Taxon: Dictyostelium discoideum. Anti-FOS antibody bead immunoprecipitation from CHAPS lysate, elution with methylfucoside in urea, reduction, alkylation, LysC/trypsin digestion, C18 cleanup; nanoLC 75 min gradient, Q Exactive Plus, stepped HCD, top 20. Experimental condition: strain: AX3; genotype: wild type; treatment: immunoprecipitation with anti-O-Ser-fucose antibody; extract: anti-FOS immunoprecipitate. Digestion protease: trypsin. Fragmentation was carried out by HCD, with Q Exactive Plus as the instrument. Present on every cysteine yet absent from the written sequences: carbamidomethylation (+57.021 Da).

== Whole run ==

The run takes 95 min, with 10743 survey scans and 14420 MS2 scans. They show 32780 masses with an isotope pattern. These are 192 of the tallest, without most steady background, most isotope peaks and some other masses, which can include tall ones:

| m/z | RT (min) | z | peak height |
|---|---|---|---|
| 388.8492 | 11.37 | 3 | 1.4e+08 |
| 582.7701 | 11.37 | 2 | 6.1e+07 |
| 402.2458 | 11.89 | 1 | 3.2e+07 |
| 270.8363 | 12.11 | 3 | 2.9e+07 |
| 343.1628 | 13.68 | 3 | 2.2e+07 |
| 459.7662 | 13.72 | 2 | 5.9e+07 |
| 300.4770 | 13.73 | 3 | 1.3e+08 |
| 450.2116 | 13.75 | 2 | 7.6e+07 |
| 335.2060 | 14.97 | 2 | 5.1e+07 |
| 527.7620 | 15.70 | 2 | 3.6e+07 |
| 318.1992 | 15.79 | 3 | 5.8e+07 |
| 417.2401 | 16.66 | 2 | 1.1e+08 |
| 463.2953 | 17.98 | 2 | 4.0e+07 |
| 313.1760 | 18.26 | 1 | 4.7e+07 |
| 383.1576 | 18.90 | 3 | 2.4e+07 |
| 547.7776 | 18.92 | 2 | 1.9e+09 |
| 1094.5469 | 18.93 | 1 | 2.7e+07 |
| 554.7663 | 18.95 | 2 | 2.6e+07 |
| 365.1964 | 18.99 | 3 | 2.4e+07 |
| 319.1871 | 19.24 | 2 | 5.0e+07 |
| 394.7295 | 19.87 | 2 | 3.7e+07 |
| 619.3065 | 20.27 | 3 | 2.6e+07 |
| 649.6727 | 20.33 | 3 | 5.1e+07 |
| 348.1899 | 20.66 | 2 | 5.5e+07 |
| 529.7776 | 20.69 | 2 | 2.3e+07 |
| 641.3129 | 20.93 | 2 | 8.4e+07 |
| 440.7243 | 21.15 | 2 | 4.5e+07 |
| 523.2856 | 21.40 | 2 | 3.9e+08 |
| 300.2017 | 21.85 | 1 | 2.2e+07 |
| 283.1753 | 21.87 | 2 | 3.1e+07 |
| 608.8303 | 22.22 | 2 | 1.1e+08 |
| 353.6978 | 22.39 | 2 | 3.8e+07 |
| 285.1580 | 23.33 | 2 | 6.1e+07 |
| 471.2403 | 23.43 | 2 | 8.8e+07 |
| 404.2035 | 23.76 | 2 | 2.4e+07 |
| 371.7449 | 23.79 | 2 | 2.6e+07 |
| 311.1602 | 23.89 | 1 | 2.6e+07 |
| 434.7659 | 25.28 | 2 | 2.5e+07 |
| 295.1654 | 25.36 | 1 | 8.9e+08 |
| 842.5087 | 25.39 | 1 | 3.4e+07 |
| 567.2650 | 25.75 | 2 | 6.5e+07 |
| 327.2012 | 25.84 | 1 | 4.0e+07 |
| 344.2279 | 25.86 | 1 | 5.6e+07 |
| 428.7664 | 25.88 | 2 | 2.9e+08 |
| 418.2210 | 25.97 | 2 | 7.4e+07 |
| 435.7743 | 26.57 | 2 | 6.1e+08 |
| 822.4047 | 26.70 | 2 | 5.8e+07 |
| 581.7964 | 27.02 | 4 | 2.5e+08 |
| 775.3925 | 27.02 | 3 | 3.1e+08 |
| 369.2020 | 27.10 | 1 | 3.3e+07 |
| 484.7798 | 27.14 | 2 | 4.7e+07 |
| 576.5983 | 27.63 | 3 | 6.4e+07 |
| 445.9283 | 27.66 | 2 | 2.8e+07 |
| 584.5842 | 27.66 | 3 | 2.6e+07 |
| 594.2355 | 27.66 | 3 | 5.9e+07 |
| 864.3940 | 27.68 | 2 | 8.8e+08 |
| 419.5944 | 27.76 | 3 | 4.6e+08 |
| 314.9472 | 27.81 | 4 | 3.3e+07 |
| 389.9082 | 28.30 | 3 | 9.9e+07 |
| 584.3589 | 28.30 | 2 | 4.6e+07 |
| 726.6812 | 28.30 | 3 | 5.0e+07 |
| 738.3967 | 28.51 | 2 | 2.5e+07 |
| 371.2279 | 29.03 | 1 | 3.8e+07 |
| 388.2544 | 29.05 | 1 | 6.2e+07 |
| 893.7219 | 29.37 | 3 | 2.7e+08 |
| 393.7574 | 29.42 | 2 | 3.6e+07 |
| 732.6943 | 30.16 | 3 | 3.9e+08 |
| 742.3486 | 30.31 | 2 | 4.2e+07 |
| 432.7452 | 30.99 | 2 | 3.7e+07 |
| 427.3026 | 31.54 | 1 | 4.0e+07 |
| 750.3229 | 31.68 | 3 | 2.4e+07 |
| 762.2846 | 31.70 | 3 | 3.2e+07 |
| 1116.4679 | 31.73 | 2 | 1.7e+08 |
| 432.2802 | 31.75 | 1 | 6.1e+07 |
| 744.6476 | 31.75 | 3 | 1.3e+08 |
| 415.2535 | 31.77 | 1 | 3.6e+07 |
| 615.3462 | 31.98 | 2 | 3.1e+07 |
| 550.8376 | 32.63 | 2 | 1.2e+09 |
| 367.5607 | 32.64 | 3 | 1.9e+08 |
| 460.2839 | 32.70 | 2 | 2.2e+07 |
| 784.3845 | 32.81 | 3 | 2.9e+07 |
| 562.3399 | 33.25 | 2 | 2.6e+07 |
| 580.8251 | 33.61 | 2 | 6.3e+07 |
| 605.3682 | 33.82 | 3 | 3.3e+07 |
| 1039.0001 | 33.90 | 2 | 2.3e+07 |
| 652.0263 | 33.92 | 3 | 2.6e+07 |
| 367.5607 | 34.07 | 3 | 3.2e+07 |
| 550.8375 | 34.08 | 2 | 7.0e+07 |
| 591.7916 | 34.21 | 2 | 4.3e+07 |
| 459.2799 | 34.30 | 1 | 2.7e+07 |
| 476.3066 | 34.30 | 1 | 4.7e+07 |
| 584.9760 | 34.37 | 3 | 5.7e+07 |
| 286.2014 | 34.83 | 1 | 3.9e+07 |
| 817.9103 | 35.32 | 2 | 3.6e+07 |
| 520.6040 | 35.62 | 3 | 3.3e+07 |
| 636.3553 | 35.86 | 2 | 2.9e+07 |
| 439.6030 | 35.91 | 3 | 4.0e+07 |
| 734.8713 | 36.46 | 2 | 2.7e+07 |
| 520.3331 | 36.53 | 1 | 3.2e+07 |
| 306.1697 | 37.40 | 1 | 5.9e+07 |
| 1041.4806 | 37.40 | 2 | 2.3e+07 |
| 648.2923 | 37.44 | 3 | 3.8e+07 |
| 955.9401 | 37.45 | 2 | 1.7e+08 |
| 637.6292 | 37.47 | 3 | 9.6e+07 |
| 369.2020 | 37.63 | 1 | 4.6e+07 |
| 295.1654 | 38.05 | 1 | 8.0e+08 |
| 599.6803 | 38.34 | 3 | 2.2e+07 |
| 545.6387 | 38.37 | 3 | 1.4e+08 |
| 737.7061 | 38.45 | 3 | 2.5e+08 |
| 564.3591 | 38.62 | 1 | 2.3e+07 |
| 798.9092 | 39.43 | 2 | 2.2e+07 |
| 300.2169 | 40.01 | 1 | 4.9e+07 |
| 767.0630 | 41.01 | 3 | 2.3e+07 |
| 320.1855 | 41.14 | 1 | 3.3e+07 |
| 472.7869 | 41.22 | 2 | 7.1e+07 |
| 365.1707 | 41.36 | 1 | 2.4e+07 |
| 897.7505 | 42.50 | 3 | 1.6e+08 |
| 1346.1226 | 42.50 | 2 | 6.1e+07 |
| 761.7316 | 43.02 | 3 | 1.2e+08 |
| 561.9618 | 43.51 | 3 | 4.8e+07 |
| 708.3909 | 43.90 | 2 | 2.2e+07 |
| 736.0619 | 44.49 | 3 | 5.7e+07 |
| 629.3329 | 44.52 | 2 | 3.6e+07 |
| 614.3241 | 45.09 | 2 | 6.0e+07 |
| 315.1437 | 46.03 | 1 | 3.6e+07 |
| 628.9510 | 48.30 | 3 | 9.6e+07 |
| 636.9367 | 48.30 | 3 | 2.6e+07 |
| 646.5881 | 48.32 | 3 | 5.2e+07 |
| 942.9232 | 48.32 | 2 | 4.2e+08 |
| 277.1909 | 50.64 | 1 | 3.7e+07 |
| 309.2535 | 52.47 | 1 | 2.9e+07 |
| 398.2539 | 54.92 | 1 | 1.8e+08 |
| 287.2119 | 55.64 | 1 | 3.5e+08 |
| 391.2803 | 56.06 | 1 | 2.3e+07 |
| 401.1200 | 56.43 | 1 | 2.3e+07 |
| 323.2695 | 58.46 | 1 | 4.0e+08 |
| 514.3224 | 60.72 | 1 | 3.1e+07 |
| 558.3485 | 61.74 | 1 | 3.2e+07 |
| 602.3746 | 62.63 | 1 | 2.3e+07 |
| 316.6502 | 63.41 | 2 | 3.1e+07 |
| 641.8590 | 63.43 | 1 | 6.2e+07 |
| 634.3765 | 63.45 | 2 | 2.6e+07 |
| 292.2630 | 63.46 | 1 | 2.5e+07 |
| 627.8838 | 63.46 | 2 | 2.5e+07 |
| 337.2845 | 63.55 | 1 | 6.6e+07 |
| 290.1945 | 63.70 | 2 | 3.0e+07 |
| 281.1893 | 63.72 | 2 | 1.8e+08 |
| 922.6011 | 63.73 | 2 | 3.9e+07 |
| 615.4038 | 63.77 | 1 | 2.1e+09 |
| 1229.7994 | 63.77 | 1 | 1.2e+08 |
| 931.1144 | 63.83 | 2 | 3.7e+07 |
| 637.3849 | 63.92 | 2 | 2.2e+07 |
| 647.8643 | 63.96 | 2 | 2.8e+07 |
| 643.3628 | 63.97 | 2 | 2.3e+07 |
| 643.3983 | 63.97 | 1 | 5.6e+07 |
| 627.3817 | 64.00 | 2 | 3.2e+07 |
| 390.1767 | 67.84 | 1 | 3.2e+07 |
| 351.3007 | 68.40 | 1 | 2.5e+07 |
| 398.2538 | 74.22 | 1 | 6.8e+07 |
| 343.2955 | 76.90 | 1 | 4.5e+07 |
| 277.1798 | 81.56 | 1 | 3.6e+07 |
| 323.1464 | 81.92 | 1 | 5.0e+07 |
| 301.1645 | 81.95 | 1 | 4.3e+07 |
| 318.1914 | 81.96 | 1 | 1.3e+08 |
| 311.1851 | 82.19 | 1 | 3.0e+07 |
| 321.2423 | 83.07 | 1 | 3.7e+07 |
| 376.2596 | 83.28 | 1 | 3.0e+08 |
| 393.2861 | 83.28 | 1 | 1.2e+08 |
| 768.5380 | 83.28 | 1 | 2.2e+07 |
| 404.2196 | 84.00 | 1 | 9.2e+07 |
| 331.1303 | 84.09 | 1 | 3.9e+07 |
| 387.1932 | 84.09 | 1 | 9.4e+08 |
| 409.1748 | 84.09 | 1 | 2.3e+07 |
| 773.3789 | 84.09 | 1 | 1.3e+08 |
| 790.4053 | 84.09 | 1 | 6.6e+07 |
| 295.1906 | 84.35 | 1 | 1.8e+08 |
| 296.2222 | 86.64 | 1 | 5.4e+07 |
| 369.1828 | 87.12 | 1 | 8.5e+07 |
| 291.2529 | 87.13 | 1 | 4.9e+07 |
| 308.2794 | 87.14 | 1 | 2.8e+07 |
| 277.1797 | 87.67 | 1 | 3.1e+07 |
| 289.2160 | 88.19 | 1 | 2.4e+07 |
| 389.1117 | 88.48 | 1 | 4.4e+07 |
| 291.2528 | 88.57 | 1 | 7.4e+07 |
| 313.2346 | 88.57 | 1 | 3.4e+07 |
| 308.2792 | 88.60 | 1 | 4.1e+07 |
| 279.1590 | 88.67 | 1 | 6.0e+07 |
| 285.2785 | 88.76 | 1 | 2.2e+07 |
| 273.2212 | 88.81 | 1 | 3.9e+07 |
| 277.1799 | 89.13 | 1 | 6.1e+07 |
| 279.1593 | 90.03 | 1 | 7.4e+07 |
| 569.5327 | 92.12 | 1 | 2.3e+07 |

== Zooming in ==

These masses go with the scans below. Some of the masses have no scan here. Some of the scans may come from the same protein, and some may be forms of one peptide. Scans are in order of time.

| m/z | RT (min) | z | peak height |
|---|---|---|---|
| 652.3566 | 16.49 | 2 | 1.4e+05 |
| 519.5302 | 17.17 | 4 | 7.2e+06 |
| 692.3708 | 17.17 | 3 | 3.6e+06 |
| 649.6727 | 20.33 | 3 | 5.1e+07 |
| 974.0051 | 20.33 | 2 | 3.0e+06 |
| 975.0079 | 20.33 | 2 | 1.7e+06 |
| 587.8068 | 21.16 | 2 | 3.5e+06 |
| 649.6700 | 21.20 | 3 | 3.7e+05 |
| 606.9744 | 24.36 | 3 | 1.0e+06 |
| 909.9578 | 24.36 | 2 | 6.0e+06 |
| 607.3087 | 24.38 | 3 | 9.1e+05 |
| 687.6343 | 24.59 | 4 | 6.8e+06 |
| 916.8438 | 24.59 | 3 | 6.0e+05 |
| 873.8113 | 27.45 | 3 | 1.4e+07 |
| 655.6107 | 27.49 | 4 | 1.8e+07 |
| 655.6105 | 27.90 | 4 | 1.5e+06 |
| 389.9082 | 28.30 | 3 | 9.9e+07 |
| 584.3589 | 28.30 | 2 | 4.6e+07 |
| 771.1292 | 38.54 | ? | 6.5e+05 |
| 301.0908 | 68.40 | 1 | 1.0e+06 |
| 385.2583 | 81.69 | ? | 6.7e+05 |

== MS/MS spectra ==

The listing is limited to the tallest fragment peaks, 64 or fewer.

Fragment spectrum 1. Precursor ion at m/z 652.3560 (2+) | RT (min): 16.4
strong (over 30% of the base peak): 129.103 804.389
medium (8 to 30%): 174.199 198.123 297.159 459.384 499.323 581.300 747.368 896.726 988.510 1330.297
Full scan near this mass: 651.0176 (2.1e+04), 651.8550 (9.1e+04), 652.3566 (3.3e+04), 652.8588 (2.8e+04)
Peptide call: KSVAIGGVTNNDK via the M+1 peak 90%
Fragment assignments:
y(7) 747.37
y(8) 804.39
y(10) 988.51
b(5) 499.32
y(1)-H2O 129.10
b(2)-H2O 198.12

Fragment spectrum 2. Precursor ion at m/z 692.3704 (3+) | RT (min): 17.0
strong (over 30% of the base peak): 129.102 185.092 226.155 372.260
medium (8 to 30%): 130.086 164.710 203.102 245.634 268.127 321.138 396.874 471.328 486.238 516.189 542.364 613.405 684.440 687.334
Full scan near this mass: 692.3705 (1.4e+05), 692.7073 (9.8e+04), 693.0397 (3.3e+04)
Peptide call: KDQNPTTTTTTTTAAAVPKK 90%
Fragment assignments:
y(3) 372.26
y(4) 471.33
y(5) 542.36
y(6) 613.41
y(7) 684.44
b(4) 486.24
y(1)-H2O 129.10
y(1)-NH3 130.09
b(13)-H2O++ 687.33
int. TT-H2O 185.09
int. TT 203.10
int. PK 226.16

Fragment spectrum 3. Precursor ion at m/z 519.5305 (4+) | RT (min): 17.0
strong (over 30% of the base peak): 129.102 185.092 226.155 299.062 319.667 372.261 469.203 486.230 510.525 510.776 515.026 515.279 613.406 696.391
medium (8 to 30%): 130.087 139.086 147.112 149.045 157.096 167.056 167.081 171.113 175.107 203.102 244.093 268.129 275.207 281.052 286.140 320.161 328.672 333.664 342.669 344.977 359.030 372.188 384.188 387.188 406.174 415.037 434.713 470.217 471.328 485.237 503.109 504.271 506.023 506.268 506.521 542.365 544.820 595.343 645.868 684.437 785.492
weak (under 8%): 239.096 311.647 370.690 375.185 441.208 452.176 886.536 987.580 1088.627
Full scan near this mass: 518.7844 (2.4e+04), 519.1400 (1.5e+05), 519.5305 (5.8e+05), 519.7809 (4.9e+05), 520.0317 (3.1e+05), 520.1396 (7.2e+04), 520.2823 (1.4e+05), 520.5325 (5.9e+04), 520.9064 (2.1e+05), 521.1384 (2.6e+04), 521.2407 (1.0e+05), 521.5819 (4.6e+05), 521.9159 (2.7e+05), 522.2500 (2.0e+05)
The same neutral mass as scan 2, at another charge and at about the same time. Shared peaks include that scan's b(4), y(3), y(4), y(5), y(6) and y(7).
Peptide call: KDQNPTTTTTTTTAAAVPKK 99%
Fragment assignments:
y(1) 147.11
y(2) 275.21
y(3) 372.26
y(4) 471.33
y(5) 542.37
y(6) 613.41
y(7) 684.44
y(8) 785.49
y(9) 886.54
y(10) 987.58
y(11) 1088.63
y(11)++ 544.82
y(12)++ 595.34
y(13)++ 645.87
y(14)++ 696.39
b(3) 372.19
b(4) 486.23
b(6)++ 342.67
y(1)-H2O 129.10
y(1)-NH3 130.09
b(4)-NH3 469.20
b(6)-H2O++ 333.66
b(7)-H2O++ 384.19
b(8)-H2O++ 434.71
b(9)-H2O++ 485.24
parent-H2O++++ 515.03
parent-NH3++++ 515.28
int. AV 171.11
int. TT-CO 175.11
int. TT-H2O 185.09
int. TT 203.10
int. PK 226.16
int. DQ 244.09
int. TTTA 375.19
int. QNPT 441.21

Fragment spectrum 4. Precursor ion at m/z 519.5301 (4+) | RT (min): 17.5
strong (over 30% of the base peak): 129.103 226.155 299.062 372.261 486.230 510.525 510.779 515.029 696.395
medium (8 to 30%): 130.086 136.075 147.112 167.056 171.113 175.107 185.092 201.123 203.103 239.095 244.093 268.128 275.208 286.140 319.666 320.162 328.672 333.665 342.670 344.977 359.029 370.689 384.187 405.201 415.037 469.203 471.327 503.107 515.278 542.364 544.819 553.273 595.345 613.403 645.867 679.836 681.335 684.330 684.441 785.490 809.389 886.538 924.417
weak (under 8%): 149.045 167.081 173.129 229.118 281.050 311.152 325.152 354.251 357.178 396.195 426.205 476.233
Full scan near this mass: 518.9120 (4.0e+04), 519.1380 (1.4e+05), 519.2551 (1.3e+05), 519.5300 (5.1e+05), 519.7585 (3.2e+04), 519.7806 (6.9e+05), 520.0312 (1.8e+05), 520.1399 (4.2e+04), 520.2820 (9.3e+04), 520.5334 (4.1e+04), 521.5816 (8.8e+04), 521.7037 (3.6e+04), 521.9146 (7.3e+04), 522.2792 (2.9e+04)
The same precursor as scan 3. Recurring here: that scan's y(6), y(7), y(8), y(9), y(11)++, y(12)++, y(13)++ and y(14)++.
Peptide call: KDQNPTTTTTTTTAAAVPKK 99%
Fragment assignments:
y(1) 147.11
y(2) 275.21
y(3) 372.26
y(4) 471.33
y(5) 542.36
y(6) 613.40
y(7) 684.44
y(8) 785.49
y(9) 886.54
y(11)++ 544.82
y(12)++ 595.35
y(13)++ 645.87
y(14)++ 696.40
b(4) 486.23
b(6) 684.33
b(6)++ 342.67
y(1)-H2O 129.10
y(1)-NH3 130.09
y(3)-H2O 354.25
b(4)-NH3 469.20
b(6)-H2O++ 333.67
b(7)-H2O++ 384.19
parent-H2O++++ 515.03
parent-NH3++++ 515.28
int. TTTT 405.20

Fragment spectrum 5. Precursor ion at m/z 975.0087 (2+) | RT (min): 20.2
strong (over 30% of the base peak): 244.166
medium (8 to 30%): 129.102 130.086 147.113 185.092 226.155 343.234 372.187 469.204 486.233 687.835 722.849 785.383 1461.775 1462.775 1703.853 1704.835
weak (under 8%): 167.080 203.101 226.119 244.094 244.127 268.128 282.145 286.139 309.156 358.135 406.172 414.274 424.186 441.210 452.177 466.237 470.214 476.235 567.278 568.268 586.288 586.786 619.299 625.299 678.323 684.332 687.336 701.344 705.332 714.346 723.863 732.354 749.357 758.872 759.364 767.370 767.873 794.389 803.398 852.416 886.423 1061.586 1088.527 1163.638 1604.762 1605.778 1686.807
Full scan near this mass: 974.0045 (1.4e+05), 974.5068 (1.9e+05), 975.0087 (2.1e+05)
Peptide call: KDQNPTTTTTTTTAAAVPK via the M+2 peak 99%
Fragment assignments:
y(1) 147.11
y(2) 244.17
y(3) 343.23
y(4) 414.27
y(11) 1061.59
y(15) 1461.78
b(2) 244.13
b(3) 372.19
b(4) 486.23
b(6) 684.33
b(7) 785.38
b(8) 886.42
b(10) 1088.53
b(15)++ 767.37
b(16) 1604.76
b(17) 1703.85
b(17)++ 852.42
y(1)-H2O 129.10
y(1)-NH3 130.09
y(2)-H2O 226.16
b(2)-H2O 226.12
b(4)-NH3 469.20
b(11)-H2O++ 586.29
b(11)-NH3++ 586.79
b(13)-H2O++ 687.34
b(13)-NH3++ 687.84
b(14)-H2O++ 722.85
b(15)-NH3++ 758.87
b(16)-NH3++ 794.39
b(17)-NH3 1686.81
int. TT-H2O 185.09
int. TT 203.10
int. DQ 244.09
int. DQN 358.14
int. QNPT 441.21
b(15)++ isotope 767.87
y(15) isotope 1462.78
b(16) isotope 1605.78

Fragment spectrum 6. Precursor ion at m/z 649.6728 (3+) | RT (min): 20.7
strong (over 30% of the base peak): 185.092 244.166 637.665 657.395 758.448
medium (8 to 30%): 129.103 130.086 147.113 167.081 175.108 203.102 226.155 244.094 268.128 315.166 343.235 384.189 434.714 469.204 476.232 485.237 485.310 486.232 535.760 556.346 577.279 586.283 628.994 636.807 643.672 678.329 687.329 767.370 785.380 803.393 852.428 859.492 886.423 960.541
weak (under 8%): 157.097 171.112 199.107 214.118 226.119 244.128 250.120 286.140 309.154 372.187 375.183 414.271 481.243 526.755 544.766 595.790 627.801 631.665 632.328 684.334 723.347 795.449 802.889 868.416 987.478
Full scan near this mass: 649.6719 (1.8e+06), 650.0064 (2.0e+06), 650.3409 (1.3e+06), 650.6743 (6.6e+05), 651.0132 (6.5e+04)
Against scan 2, this peptide measures about 128.09 Da lighter. Recurring here: scan 2's b(4). Moved by the same mass: that scan's y(3) to 244.17 (y(2) here), y(4) to 343.24 (y(3) here), y(5) to 414.27 (y(4) here), y(6) to 485.31 (y(5) here), y(7) to 556.35 (y(6) here).
Peptide call: KDQNPTTTTTTTTAAAVPK 99%
Fragment assignments:
y(1) 147.11
y(2) 244.17
y(3) 343.24
y(4) 414.27
y(5) 485.31
y(6) 556.35
y(7) 657.40
y(8) 758.45
y(9) 859.49
y(10) 960.54
b(2) 244.13
b(3) 372.19
b(4) 486.23
b(6) 684.33
b(7) 785.38
b(8) 886.42
b(9) 987.48
b(10)++ 544.77
b(15)++ 767.37
b(16)++ 802.89
b(17)++ 852.43
y(1)-H2O 129.10
y(1)-NH3 130.09
y(2)-H2O 226.16
b(2)-H2O 226.12
b(4)-NH3 469.20
b(7)-H2O++ 384.19
b(8)-H2O 868.42
b(8)-H2O++ 434.71
b(9)-H2O++ 485.24
b(10)-H2O++ 535.76
b(11)-H2O++ 586.28
b(12)-H2O++ 636.81
b(13)-H2O++ 687.33
b(14)-NH3++ 723.35
parent-H2O+++ 643.67
int. AV 171.11
int. TT-CO 175.11
int. TT-H2O 185.09
int. PT 199.11
int. TT 203.10
int. AAA 214.12
int. DQ 244.09
int. TAAA 315.17
b(16)++ isotope 803.39

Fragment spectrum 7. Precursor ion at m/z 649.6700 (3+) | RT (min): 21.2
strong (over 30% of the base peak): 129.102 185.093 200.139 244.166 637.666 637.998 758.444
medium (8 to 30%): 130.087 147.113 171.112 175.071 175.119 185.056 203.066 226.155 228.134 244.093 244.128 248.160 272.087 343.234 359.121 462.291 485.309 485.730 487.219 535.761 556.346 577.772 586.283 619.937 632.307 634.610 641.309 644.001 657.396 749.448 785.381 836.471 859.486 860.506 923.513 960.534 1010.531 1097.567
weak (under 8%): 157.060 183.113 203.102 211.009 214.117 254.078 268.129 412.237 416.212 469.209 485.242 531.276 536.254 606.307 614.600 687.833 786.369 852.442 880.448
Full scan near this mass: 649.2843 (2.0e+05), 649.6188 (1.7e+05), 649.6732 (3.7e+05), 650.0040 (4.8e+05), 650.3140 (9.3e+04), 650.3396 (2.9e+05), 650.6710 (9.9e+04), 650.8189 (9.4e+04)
The same precursor as scan 6. Recurring here: that scan's y(2), y(3), y(5), y(6), y(7), y(8), y(9) and y(10).
Peptide call: KDQNPTTTTTTTTAAAVPK 99%
Fragment assignments:
y(1) 147.11
y(2) 244.17
y(3) 343.23
y(5) 485.31
y(6) 556.35
y(7) 657.40
y(8) 758.44
y(9) 859.49
y(10) 960.53
b(2) 244.13
b(7) 785.38
y(1)-H2O 129.10
y(1)-NH3 130.09
y(2)-H2O 226.16
b(4)-NH3 469.21
b(9)-H2O++ 485.24
b(9)-NH3++ 485.73
b(10)-H2O++ 535.76
b(10)-NH3++ 536.25
b(11)-H2O++ 586.28
b(13)-NH3++ 687.83
parent-NH3+++ 644.00
int. AAA 214.12
Likely interfering peptide: DSSSSSSSITITK (2+), giving b(2) 203.07, y(2) 248.16, y(4) 462.29, y(8) 836.47, y(10) 1010.53, y(11) 1097.57

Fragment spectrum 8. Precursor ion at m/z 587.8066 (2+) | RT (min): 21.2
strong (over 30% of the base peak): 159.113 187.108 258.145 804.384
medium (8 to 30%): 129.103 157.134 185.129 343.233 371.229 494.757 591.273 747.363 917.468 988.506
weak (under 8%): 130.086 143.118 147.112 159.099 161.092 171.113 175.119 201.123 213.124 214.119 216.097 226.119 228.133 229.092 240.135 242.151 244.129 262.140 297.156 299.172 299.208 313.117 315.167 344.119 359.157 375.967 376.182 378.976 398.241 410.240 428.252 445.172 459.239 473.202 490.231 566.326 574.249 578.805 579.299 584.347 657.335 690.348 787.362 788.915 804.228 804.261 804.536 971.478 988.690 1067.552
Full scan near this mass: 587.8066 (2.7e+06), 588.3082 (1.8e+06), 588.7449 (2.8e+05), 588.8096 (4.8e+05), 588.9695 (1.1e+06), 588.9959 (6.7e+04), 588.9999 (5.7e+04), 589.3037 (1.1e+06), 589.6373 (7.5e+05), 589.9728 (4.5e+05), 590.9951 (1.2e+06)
Peptide call: SVAIGGVTNNDK 99%
Fragment assignments:
y(1) 147.11
y(2) 262.14
y(3) 376.18
y(4) 490.23
y(5) 591.27
y(6) 690.35
y(7) 747.36
y(8) 804.38
y(9) 917.47
y(9)++ 459.24
y(10) 988.51
y(10)++ 494.76
b(2) 187.11
b(3) 258.15
b(4) 371.23
b(5) 428.25
y(1)-H2O 129.10
y(1)-NH3 130.09
y(2)-H2O 244.13
y(3)-NH3 359.16
y(4)-NH3 473.20
y(5)-NH3 574.25
y(8)-NH3 787.36
y(10)-NH3 971.48
b(3)-H2O 240.14
b(5)-H2O 410.24
b(7)-H2O 566.33
a(2) 159.11
a(4) 343.23
parent-H2O++ 578.81
parent-NH3++ 579.30
int. VA-CO 143.12
int. AI-CO 157.13
int. VA 171.11
int. AI 185.13
int. VT 201.12
int. GGV 214.12
int. TN 216.10
int. IGG 228.13
int. NN 229.09
int. AIG 242.15
int. VTN-H2O 297.16
int. AIGG 299.17
int. VTN 315.17
int. NND 344.12

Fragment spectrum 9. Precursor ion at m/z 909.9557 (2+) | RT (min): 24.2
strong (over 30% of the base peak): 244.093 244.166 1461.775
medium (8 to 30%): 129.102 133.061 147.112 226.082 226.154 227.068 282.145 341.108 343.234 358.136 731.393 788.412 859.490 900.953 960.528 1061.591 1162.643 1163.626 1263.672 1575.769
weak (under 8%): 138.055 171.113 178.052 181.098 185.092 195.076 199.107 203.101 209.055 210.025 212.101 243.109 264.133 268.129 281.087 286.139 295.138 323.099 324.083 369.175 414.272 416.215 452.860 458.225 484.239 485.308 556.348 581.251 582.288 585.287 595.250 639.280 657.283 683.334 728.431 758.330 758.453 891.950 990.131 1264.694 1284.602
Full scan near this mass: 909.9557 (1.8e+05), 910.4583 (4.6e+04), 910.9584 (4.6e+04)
Compared with scan 7, the neutral mass is about 128.09 Da lighter. The peaks in common include scan 7's y(1), y(2), y(3), y(5), y(6), y(8), y(9) and y(10). Shifted by that mass: that scan's b(7) to 657.28 (b(6) here).
Peptide call: DQNPTTTTTTTTAAAVPK 99%
Fragment assignments:
y(1) 147.11
y(2) 244.17
y(3) 343.23
y(4) 414.27
y(5) 485.31
y(6) 556.35
y(8) 758.45
y(9) 859.49
y(10) 960.53
y(11) 1061.59
y(12) 1162.64
y(13) 1263.67
y(15) 1461.78
y(15)++ 731.39
y(16)++ 788.41
b(2) 244.09
b(3) 358.14
b(6) 657.28
b(7) 758.33
b(16) 1575.77
y(1)-H2O 129.10
y(2)-H2O 226.15
b(2)-H2O 226.08
b(2)-NH3 227.07
b(3)-NH3 341.11
b(6)-H2O 639.28
parent-H2O++ 900.95
int. AV 171.11
int. PT-H2O 181.10
int. TT-H2O 185.09
int. PT 199.11
int. TT 203.10
int. NP 212.10
int. QN 243.11

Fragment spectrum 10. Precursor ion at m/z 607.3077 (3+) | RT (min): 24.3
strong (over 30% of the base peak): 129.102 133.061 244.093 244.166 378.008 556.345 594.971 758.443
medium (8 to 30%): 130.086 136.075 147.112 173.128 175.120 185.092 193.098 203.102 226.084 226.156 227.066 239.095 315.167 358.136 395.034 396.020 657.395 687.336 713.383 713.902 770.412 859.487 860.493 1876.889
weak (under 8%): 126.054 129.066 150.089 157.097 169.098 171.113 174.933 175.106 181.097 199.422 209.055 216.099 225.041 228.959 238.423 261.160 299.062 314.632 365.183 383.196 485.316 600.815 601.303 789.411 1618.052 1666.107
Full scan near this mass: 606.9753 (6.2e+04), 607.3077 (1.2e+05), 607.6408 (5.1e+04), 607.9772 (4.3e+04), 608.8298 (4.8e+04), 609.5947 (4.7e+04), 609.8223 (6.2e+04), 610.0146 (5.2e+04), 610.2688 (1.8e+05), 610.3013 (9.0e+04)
Peptide call: DQNPTTTTTTTTAAAVPK via the M+1 peak 99%
Fragment assignments:
y(1) 147.11
y(2) 244.17
y(5) 485.32
y(6) 556.35
y(7) 657.40
y(8) 758.44
y(9) 859.49
b(2) 244.09
b(3) 358.14
y(1)-H2O 129.10
y(1)-NH3 130.09
y(2)-H2O 226.16
b(2)-H2O 226.08
b(2)-NH3 227.07
a(2) 216.10
parent-NH3+++ 601.30
int. AV 171.11
int. TT-CO 175.11
int. TT-H2O 185.09
int. TT 203.10
int. TAAA 315.17
y(9) isotope 860.49

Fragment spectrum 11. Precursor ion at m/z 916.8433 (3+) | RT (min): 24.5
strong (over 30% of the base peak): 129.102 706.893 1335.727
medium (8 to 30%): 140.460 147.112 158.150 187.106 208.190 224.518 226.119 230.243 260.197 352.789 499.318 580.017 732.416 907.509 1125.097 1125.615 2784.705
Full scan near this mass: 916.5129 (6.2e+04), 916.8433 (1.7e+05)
Peptide call: KSVAIGGVTNNDKKPTTTTTATTSILK via the M+1 peak 60% or another sequence or form 40%
Fragment assignments:
y(1) 147.11
y(2) 260.20
y(13) 1335.73
y(14)++ 732.42
y(22)++ 1125.10
b(5) 499.32
b(14)++ 706.89
y(1)-H2O 129.10
int. SV 187.11

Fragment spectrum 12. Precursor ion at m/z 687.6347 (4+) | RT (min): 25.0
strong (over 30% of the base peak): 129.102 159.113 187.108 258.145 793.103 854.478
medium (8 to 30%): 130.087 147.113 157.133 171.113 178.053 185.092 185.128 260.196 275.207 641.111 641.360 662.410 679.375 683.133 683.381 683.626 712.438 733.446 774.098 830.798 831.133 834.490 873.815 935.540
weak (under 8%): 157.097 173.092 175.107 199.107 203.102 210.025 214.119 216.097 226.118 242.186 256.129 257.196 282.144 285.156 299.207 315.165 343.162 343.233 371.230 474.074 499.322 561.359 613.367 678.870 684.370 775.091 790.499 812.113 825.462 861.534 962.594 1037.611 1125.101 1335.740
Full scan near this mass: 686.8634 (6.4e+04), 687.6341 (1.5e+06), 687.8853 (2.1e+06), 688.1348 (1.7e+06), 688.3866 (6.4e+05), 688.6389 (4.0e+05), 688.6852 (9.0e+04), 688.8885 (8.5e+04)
Peptide call: no confident match

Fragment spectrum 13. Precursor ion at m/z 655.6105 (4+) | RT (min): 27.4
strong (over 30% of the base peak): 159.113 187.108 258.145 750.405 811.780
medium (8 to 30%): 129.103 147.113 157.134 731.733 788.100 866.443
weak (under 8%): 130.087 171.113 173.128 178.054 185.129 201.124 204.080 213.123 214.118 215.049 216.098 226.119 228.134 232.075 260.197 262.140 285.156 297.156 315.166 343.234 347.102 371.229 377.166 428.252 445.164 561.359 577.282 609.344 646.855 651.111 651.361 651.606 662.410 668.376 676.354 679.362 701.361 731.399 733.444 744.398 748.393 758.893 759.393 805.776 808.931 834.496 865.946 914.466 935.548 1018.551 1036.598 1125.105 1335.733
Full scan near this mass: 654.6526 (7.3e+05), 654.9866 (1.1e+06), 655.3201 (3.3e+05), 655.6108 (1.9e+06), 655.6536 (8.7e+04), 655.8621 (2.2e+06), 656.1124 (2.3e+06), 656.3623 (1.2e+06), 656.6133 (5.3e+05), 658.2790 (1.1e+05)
Against scan 8, the neutral mass is about 1444.81 Da heavier. Shared peaks include that scan's b(2), b(3), b(4), b(5) and y(1).
Peptide call: SVAIGGVTNNDKKPTTTTTATTSILK 99%
Fragment assignments:
y(1) 147.11
y(2) 260.20
y(5) 561.36
y(6) 662.41
y(7) 733.44
y(8) 834.50
y(9) 935.55
y(10) 1036.60
y(13) 1335.73
y(13)++ 668.38
y(19)++ 1018.55
y(19)+++ 679.36
y(21)+++ 731.40
y(22)++ 1125.11
y(22)+++ 750.41
y(23)+++ 788.10
y(24)+++ 811.78
b(2) 187.11
b(3) 258.15
b(4) 371.23
b(5) 428.25
y(1)-H2O 129.10
y(1)-NH3 130.09
a(2) 159.11
a(4) 343.23
parent-H2O++++ 651.11
parent-NH3++++ 651.36
int. AI-CO 157.13
int. VA 171.11
int. VT-CO 173.13
int. AI 185.13
int. VT 201.12
int. GGV 214.12
int. TN 216.10
int. IGG 228.13
int. VTN-H2O 297.16
int. VTN 315.17
parent-NH3++++ isotope 651.61
y(21)+++ isotope 731.73
Likely interfering peptide: ACDVSRPVVACAVTVDDK (3+), giving b(2) 232.08, y(2) 262.14, b(3) 347.10, y(3) 377.17, y(5) 577.28, y(6) 676.35

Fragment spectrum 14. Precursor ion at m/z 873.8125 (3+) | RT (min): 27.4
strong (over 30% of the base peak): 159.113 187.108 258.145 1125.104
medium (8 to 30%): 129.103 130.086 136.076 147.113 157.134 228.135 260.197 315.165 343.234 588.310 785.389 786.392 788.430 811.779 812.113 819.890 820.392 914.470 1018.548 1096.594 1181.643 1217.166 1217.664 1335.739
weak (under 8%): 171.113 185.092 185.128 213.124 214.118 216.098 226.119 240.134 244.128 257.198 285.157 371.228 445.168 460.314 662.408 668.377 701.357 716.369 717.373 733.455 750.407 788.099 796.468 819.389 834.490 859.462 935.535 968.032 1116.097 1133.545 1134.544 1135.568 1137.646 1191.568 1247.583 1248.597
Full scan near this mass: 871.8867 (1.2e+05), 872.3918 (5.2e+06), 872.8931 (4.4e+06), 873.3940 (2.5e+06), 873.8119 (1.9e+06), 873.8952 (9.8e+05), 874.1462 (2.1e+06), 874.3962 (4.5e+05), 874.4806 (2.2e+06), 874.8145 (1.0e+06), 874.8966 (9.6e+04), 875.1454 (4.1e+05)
The same neutral mass as scan 13, in a different charge state and at about the same time. Recurring here: that scan's y(8), y(9), y(13), y(13)++, y(19)++, y(22)++, y(23)+++ and y(24)+++.
Peptide call: SVAIGGVTNNDKKPTTTTTATTSILK 99%
Fragment assignments:
y(1) 147.11
y(2) 260.20
y(4) 460.31
y(6) 662.41
y(8) 834.49
y(9) 935.54
y(11) 1137.65
y(13) 1335.74
y(13)++ 668.38
y(15)++ 796.47
y(18)++ 968.03
y(19)++ 1018.55
y(21)++ 1096.59
y(22)++ 1125.10
y(23)++ 1181.64
y(23)+++ 788.10
y(24)++ 1217.17
y(24)+++ 811.78
b(2) 187.11
b(3) 258.15
b(4) 371.23
y(1)-H2O 129.10
y(1)-NH3 130.09
y(22)-H2O++ 1116.10
b(3)-H2O 240.13
a(2) 159.11
a(4) 343.23
int. AI-CO 157.13
int. VA 171.11
int. AI 185.13
int. GGV 214.12
int. TN 216.10
int. IGG 228.14
int. DK 244.13
int. KK 257.20
int. VTN 315.17
int. TNND 445.17
y(23)+++ isotope 788.43
y(24)+++ isotope 812.11
y(24)++ isotope 1217.66

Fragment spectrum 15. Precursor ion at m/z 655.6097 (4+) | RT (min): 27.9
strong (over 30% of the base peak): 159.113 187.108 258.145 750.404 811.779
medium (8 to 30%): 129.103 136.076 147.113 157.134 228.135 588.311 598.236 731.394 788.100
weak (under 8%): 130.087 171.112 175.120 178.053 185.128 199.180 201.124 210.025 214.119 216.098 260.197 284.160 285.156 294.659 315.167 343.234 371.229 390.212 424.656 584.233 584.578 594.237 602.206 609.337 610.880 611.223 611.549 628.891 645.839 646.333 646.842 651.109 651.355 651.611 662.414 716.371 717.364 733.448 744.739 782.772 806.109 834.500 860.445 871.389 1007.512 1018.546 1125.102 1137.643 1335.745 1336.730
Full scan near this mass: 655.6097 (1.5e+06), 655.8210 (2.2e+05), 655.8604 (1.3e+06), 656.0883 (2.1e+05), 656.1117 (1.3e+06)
The same precursor as scan 13. Recurring here: scan 13's y(8), y(13), y(19)++, y(21)+++, y(22)++, y(22)+++, y(23)+++ and y(24)+++.
Peptide call: SVAIGGVTNNDKKPTTTTTATTSILK 90%
Fragment assignments:
y(1) 147.11
y(2) 260.20
y(6) 662.41
y(7) 733.45
y(8) 834.50
y(11) 1137.64
y(13) 1335.75
y(19)++ 1018.55
y(21)+++ 731.39
y(22)++ 1125.10
y(22)+++ 750.40
y(23)+++ 788.10
y(24)+++ 811.78
b(2) 187.11
b(3) 258.15
b(4) 371.23
y(1)-H2O 129.10
y(1)-NH3 130.09
a(2) 159.11
a(4) 343.23
parent-H2O++++ 651.11
parent-NH3++++ 651.36
int. AI-CO 157.13
int. VA 171.11
int. AI 185.13
int. VT 201.12
int. GGV 214.12
int. TN 216.10
int. IGG 228.14
int. VTN 315.17
parent-NH3++++ isotope 651.61

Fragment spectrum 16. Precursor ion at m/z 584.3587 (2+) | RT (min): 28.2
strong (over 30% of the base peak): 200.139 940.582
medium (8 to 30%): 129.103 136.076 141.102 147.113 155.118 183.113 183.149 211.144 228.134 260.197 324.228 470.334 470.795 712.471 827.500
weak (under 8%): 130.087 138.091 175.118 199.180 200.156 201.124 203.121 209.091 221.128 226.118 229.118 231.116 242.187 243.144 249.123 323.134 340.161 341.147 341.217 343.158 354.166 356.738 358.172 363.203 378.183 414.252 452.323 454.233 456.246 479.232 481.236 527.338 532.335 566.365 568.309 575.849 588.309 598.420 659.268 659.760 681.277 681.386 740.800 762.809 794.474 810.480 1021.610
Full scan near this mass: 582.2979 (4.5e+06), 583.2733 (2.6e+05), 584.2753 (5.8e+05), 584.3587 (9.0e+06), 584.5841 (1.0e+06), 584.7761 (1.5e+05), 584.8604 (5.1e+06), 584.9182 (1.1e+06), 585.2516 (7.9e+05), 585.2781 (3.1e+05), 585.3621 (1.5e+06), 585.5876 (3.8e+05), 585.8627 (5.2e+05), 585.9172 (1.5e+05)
Peptide call: NILDNKPILK 99%
Fragment assignments:
y(1) 147.11
y(2) 260.20
y(4) 470.33
y(6) 712.47
y(6)++ 356.74
y(7) 827.50
y(7)++ 414.25
y(8) 940.58
y(8)++ 470.80
y(9)++ 527.34
b(2) 228.13
b(3) 341.22
b(4) 456.25
b(9) 1021.61
y(1)-H2O 129.10
y(1)-NH3 130.09
y(2)-H2O 242.19
y(4)-H2O 452.32
y(7)-NH3 810.48
a(2) 200.14
parent-NH3++ 575.85
int. PI-CO 183.15
int. LD-CO 201.12
int. PI 211.14
int. LD 229.12
int. NK 243.14
int. PIL 324.23
int. DNK 358.17

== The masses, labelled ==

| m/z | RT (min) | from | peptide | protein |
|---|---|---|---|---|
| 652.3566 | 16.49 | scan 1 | KSVAIGGVTNNDK via the M+1 peak | DDB_G0274915 |
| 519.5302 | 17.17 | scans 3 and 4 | KDQNPTTTTTTTTAAAVPKK | DDB_G0274915 |
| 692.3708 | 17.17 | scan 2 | KDQNPTTTTTTTTAAAVPKK | DDB_G0274915 |
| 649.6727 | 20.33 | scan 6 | KDQNPTTTTTTTTAAAVPK | DDB_G0274915 |
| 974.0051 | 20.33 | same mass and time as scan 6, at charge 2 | KDQNPTTTTTTTTAAAVPK | DDB_G0274915 |
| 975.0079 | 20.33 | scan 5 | KDQNPTTTTTTTTAAAVPK via the M+2 peak | DDB_G0274915 |
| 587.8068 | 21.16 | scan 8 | SVAIGGVTNNDK | DDB_G0274915 |
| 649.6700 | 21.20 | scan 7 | KDQNPTTTTTTTTAAAVPK | DDB_G0274915 |
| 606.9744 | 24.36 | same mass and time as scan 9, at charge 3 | DQNPTTTTTTTTAAAVPK | DDB_G0274915 |
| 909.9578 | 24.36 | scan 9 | DQNPTTTTTTTTAAAVPK | DDB_G0274915 |
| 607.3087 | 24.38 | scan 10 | DQNPTTTTTTTTAAAVPK via the M+1 peak | DDB_G0274915 |
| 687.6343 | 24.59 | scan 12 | unknown | - |
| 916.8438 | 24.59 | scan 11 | KSVAIGGVTNNDKKPTTTTTATTSILK via the M+1 peak (uncertain) | DDB_G0274915, if the peptide is right |
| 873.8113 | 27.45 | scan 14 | SVAIGGVTNNDKKPTTTTTATTSILK | DDB_G0274915 |
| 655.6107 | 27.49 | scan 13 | SVAIGGVTNNDKKPTTTTTATTSILK | DDB_G0274915 |
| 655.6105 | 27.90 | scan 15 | SVAIGGVTNNDKKPTTTTTATTSILK | DDB_G0274915 |
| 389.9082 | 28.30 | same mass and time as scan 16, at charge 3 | NILDNKPILK | DDB_G0274915 |
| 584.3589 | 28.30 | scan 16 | NILDNKPILK | DDB_G0274915 |
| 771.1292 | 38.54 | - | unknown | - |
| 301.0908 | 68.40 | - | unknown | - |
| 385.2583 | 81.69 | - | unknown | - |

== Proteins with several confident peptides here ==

- Scans 1, 2, 3, 4, 5, 6, 7, 8, 9, 10, 13, 14, 15 and 16: 7 peptides of Nuclear pore complex protein DDB_G0274915 (DDB_G0274915, Q555D2). These scans cover residues 188-243 of its 1839 residues. Scan 11 may belong here too.